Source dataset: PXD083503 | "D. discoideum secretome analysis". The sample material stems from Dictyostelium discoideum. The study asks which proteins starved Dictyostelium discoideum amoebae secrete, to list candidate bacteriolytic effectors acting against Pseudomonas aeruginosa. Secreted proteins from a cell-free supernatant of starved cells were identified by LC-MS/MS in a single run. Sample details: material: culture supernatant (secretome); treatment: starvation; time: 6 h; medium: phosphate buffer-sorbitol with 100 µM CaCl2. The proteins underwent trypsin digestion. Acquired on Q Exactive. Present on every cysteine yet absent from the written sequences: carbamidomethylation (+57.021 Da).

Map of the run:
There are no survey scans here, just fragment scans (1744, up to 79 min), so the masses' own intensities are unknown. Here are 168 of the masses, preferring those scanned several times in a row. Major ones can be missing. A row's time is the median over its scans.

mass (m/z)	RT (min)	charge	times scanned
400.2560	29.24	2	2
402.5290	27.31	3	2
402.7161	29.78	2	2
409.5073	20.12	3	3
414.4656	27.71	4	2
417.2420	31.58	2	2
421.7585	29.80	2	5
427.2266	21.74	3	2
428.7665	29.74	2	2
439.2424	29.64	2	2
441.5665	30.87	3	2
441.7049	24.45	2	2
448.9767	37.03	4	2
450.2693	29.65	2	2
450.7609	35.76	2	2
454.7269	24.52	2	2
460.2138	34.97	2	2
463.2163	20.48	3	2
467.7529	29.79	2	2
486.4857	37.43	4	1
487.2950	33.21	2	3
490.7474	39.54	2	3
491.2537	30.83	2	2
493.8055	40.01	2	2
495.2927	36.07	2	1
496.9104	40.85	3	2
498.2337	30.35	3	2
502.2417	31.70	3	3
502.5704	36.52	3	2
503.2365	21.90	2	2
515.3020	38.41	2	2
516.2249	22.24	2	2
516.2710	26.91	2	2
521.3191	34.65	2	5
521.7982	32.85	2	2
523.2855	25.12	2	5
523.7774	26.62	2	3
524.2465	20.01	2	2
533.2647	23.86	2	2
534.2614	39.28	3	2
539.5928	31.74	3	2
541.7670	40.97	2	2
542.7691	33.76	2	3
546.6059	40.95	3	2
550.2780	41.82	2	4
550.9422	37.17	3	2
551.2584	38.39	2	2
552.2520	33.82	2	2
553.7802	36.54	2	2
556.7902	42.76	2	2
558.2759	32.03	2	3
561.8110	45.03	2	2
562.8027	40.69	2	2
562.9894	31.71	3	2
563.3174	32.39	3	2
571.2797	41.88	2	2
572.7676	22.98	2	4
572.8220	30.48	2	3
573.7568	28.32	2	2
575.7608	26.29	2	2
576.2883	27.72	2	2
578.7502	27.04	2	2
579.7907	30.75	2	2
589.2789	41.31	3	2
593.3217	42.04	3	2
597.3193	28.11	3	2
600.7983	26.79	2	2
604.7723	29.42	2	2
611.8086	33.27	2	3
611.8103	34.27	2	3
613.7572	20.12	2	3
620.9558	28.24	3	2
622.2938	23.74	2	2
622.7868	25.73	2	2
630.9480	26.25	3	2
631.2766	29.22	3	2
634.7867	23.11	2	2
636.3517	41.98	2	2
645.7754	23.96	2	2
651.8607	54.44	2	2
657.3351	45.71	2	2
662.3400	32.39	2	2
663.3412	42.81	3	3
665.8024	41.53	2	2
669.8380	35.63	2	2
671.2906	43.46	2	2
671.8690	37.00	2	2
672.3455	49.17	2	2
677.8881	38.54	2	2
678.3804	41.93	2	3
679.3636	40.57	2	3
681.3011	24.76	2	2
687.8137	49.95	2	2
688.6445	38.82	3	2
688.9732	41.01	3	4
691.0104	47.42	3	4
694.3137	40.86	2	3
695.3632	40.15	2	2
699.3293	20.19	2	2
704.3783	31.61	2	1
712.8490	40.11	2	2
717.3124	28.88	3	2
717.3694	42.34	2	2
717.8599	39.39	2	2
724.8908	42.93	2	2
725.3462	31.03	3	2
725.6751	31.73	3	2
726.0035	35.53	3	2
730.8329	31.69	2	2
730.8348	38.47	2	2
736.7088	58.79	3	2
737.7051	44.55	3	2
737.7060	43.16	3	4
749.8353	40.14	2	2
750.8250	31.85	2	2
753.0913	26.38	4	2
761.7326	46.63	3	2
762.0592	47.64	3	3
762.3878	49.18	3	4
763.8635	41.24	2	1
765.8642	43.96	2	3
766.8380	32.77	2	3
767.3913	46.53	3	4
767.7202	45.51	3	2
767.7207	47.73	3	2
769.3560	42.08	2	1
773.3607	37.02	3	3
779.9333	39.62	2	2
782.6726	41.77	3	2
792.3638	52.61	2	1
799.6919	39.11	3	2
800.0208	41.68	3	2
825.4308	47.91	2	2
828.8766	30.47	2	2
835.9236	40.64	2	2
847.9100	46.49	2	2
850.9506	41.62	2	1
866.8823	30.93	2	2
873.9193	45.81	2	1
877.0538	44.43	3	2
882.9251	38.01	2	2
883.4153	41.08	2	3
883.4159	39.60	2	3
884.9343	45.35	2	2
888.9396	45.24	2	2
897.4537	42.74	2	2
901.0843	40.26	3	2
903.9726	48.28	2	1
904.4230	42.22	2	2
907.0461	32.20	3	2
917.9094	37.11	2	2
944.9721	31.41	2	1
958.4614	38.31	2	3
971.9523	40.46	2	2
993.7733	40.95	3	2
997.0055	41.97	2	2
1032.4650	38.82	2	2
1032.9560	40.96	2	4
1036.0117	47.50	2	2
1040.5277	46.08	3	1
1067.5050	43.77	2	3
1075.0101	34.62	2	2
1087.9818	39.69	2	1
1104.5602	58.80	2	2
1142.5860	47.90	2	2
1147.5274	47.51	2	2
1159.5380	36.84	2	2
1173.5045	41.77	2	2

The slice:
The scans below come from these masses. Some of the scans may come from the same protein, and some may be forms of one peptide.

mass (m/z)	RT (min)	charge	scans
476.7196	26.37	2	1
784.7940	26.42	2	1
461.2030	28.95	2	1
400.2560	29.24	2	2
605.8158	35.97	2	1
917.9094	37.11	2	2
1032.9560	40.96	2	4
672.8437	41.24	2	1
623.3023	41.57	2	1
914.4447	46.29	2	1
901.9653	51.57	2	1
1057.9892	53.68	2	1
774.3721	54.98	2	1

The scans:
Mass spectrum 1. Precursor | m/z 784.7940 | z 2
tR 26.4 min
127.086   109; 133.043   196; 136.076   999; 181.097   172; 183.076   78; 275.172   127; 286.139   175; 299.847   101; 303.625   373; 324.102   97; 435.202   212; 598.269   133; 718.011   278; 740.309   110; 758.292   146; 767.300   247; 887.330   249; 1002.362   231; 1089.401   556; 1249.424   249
Candidates:
  VGYCSDECYCGAK | confident, 99%
From: Transmembrane protein (DDB_G0287403, Q54KD3)
Peak annotations:
275.172,y3
435.202,y4
598.269,y5
758.292,y6
887.330,y7
1002.362,y8
1089.401,y9
1249.424,y10
324.102,internal YC
133.043,imm C(cam)
136.076,imm Y

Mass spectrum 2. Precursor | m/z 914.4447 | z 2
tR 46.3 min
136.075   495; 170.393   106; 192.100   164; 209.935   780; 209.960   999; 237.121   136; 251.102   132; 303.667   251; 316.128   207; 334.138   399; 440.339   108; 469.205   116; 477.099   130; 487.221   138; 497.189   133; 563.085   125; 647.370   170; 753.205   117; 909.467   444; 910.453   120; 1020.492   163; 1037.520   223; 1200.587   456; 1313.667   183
Candidates:
  YTSYLYQFDTNSVVK | fairly confident, 90%
From: Germination protein (gerD, Q54DY8)
Peak annotations:
647.370,y6
909.467,y8
1037.520,y9
1200.587,y10
1313.667,y11
1020.492,y9-NH3
334.138,b3-H2O
237.121,a2
251.102,internal SY
136.075,imm Y

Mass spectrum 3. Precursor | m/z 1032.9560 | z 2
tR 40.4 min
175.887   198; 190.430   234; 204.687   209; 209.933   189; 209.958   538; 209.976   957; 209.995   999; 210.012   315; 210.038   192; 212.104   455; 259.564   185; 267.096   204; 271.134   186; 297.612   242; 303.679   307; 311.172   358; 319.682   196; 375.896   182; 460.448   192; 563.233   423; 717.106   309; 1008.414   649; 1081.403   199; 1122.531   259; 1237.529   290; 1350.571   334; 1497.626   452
Candidates: no peptide assigned

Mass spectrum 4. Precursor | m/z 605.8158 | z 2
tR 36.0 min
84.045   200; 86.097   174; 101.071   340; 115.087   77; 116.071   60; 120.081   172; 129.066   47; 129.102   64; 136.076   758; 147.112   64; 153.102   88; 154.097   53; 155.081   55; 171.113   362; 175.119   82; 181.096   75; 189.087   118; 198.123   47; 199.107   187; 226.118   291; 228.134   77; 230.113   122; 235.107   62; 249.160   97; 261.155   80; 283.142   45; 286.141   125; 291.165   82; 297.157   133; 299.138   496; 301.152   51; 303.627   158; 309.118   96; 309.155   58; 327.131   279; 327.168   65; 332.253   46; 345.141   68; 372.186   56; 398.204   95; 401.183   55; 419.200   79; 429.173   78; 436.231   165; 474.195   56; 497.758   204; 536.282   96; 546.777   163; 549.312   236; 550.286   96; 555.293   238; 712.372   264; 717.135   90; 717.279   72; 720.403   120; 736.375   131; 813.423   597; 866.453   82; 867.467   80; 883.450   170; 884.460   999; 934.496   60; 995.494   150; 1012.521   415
Candidates:
  TPQATYINFR | confident, 99%
From: Germination protein (gerD, Q54DY8)
Peak annotations:
175.119,y1
436.231,y3
549.312,y4
712.372,y5
813.423,y6
884.460,y7
1012.521,y8
555.293,y9 2+
199.107,b2
327.168,b3
398.204,b4
419.200,y3-NH3
866.453,y7-H2O
995.494,y8-NH3
497.758,y8-H2O 2+
546.777,y9-NH3 2+
181.096,b2-H2O
309.155,b3-H2O
171.113,a2
198.123,internal PQ-CO
226.118,internal PQ
228.134,internal IN
283.142,internal QAT-H2O
297.157,internal PQA
301.152,internal QAT
84.045,imm Q-NH3
86.097,imm L/I
101.071,imm Q
120.081,imm F
136.076,imm Y

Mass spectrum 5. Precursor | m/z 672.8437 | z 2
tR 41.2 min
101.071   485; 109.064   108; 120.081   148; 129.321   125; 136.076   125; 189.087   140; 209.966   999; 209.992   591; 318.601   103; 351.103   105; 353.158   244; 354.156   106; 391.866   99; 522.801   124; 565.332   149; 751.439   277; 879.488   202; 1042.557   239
Candidates:
  SSQYQSVSALFK | fairly confident, 90%
From: EGF-like domain-containing protein (DDB_G0289949, Q54GR7)
Peak annotations:
565.332,y5
751.439,y7
879.488,y8
1042.557,y9
101.071,imm Q
120.081,imm F
136.076,imm Y

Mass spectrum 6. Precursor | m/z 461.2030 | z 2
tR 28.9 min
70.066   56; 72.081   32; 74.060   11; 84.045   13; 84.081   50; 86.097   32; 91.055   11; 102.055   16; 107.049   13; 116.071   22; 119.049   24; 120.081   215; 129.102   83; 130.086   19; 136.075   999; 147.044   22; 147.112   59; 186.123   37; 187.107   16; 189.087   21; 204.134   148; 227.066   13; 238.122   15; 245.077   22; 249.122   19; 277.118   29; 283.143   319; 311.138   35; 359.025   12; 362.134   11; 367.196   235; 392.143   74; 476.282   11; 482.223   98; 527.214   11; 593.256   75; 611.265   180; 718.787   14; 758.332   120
Candidates:
  YFEDYGK | confident, 99%
From: Transmembrane protein (DDB_G0287403, Q54KD3)
Peak annotations:
147.112,y1
204.134,y2
367.196,y3
482.223,y4
611.265,y5
758.332,y6
311.138,b2
129.102,y1-H2O
130.086,y1-NH3
186.123,y2-H2O
187.107,y2-NH3
593.256,y5-H2O
283.143,a2
227.066,internal ED-H2O
245.077,internal ED
249.122,internal FE-CO
277.118,internal FE
392.143,internal FED
84.045,imm E-H2O
84.081,imm K-NH3
102.055,imm E
120.081,imm F
136.075,imm Y

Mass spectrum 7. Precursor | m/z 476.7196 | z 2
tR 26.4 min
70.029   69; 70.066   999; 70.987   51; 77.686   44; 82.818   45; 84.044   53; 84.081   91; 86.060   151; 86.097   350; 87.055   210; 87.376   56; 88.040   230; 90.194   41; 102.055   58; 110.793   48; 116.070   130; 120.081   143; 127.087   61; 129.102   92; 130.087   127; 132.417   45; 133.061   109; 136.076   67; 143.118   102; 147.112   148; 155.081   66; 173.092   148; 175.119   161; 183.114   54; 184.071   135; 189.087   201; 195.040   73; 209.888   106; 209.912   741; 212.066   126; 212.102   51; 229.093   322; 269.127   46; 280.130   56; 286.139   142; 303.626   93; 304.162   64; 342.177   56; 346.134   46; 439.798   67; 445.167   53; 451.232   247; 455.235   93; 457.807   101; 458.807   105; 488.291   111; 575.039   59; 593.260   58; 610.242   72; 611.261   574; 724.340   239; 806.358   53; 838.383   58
Candidates:
  NNICFER | confident, 99%
From: Germination protein (gerD, Q54DY8)
Peak annotations:
175.119,y1
304.162,y2
451.232,y3
611.261,y4
724.340,y5
838.383,y6
229.093,b2
342.177,b3
212.066,b2-NH3
87.055,a1
84.044,imm E-H2O
86.097,imm L/I
102.055,imm E
120.081,imm F

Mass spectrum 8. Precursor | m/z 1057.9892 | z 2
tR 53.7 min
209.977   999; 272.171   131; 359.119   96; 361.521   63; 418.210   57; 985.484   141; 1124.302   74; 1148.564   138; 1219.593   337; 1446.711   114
Candidates:
  DQDFYNIAYLENDEIPR | fairly confident, 90%
From: Germination protein (gerD, Q54DY8)
Peak annotations:
272.171,y2
985.484,y8
1148.564,y9
1219.593,y10
1446.711,y12
359.119,b3

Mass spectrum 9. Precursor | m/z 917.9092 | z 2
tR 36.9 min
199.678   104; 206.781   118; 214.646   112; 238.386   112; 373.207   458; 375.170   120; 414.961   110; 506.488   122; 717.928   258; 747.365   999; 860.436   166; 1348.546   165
Candidates:
  SGSSYNDYTIPNYPEK | tentative, 60%
From: Transmembrane protein (DDB_G0287403, Q54KD3), if the peptide is right
Peak annotations:
373.207,y3
747.365,y6
860.436,y7

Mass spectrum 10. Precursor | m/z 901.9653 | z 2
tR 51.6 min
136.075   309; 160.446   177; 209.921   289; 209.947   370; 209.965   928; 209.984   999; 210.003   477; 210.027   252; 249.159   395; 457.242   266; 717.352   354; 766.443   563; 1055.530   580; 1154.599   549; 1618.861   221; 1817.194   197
Candidates:
  LYDGSIVSSDPIVYFK | fairly confident, 90%
From: Germination protein (gerD, Q54DY8)
Peak annotations:
457.242,y3
766.443,y6
1055.530,y9
1154.599,y10
249.159,a2
136.075,imm Y

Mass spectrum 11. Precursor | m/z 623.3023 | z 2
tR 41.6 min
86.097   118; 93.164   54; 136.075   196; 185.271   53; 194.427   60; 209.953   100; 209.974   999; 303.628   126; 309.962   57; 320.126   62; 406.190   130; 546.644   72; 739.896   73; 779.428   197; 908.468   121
Candidates:
  SSYEFLISGDK | fairly confident, 90%
From: Germination protein (gerD, Q54DY8)
Peak annotations:
406.190,y4
779.428,y7
908.468,y8
320.126,b3-H2O
86.097,imm L/I
136.075,imm Y

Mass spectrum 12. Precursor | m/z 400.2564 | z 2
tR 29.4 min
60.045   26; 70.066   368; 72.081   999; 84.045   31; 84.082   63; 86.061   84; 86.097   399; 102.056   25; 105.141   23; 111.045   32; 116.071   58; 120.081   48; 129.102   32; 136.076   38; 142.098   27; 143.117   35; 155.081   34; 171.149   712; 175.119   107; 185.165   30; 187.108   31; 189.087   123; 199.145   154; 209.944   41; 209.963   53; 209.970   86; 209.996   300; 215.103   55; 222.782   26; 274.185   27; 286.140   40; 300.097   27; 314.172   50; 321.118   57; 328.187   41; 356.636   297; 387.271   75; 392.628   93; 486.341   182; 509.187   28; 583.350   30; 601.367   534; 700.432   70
Candidates:
  VVDVIVR | confident, 99%
From: Germination protein (gerD, Q54DY8)
Peak annotations:
175.119,y1
274.185,y2
387.271,y3
486.341,y4
601.367,y5
700.432,y6
199.145,b2
314.172,b3
171.149,a2
187.108,internal VD-CO
215.103,internal VD
328.187,internal DVI
72.081,imm V
86.097,imm L/I

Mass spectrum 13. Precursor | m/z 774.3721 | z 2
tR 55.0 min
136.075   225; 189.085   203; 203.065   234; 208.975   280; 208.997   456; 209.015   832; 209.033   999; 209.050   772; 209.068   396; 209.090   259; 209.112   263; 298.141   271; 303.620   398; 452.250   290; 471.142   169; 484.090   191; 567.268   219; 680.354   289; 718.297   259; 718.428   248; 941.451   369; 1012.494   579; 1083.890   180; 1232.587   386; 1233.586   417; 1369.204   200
Candidates:
  DSIGYANFIDSFAK | fairly confident, 90%
From: GH18 domain-containing protein (DDB_G0293428, Q54BU3)
Peak annotations:
452.250,y4
567.268,y5
680.354,y6
941.451,y8
1012.494,y9
1232.587,y11
203.065,b2
298.141,b3-H2O
136.075,imm Y
1233.586,y11 13C

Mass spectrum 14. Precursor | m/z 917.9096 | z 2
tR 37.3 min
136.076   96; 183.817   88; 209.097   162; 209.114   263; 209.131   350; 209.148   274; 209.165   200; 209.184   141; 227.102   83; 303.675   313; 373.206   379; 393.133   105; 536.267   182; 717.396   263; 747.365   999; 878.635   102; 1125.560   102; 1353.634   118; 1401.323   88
Candidates:
  SGSSYNDYTIPNYPEK | fairly confident, 90%
From: Transmembrane protein (DDB_G0287403, Q54KD3)
Peak annotations:
373.206,y3
536.267,y4
747.365,y6
1353.634,y11
227.102,internal PE
136.076,imm Y

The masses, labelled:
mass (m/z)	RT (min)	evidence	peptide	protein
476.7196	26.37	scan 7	NNICFER	gerD
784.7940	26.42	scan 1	VGYCSDECYCGAK	Transmembrane protein (Q54KD3)
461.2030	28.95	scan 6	YFEDYGK	Transmembrane protein (Q54KD3)
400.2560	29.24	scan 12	VVDVIVR	gerD
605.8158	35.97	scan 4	TPQATYINFR	gerD
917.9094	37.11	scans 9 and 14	SGSSYNDYTIPNYPEK	Transmembrane protein (Q54KD3)
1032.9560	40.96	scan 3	unknown	-
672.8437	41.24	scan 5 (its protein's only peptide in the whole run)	SSQYQSVSALFK	EGF-like domain-containing protein (Q54GR7) (rests on one peptide)
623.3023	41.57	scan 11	SSYEFLISGDK	gerD
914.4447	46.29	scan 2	YTSYLYQFDTNSVVK	gerD
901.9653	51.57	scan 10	LYDGSIVSSDPIVYFK	gerD
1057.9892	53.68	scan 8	DQDFYNIAYLENDEIPR	gerD
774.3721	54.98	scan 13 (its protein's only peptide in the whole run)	DSIGYANFIDSFAK	GH18 domain-containing protein (Q54BU3) (rests on one peptide)

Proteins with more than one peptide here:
- Scans 1, 6 and 14: 3 peptides of Transmembrane protein (DDB_G0287403, Q54KD3). These scans cover residues 28-63 of its 152 residues. Scan 9 may belong here too.
- Scans 2, 4, 7, 8, 10, 11 and 12: 7 peptides of Germination protein (gerD, Q54DY8). These scans cover residues 367-381, 396-412, 475-485, 512-527, 555-571 and 946-952 of its 1445 residues.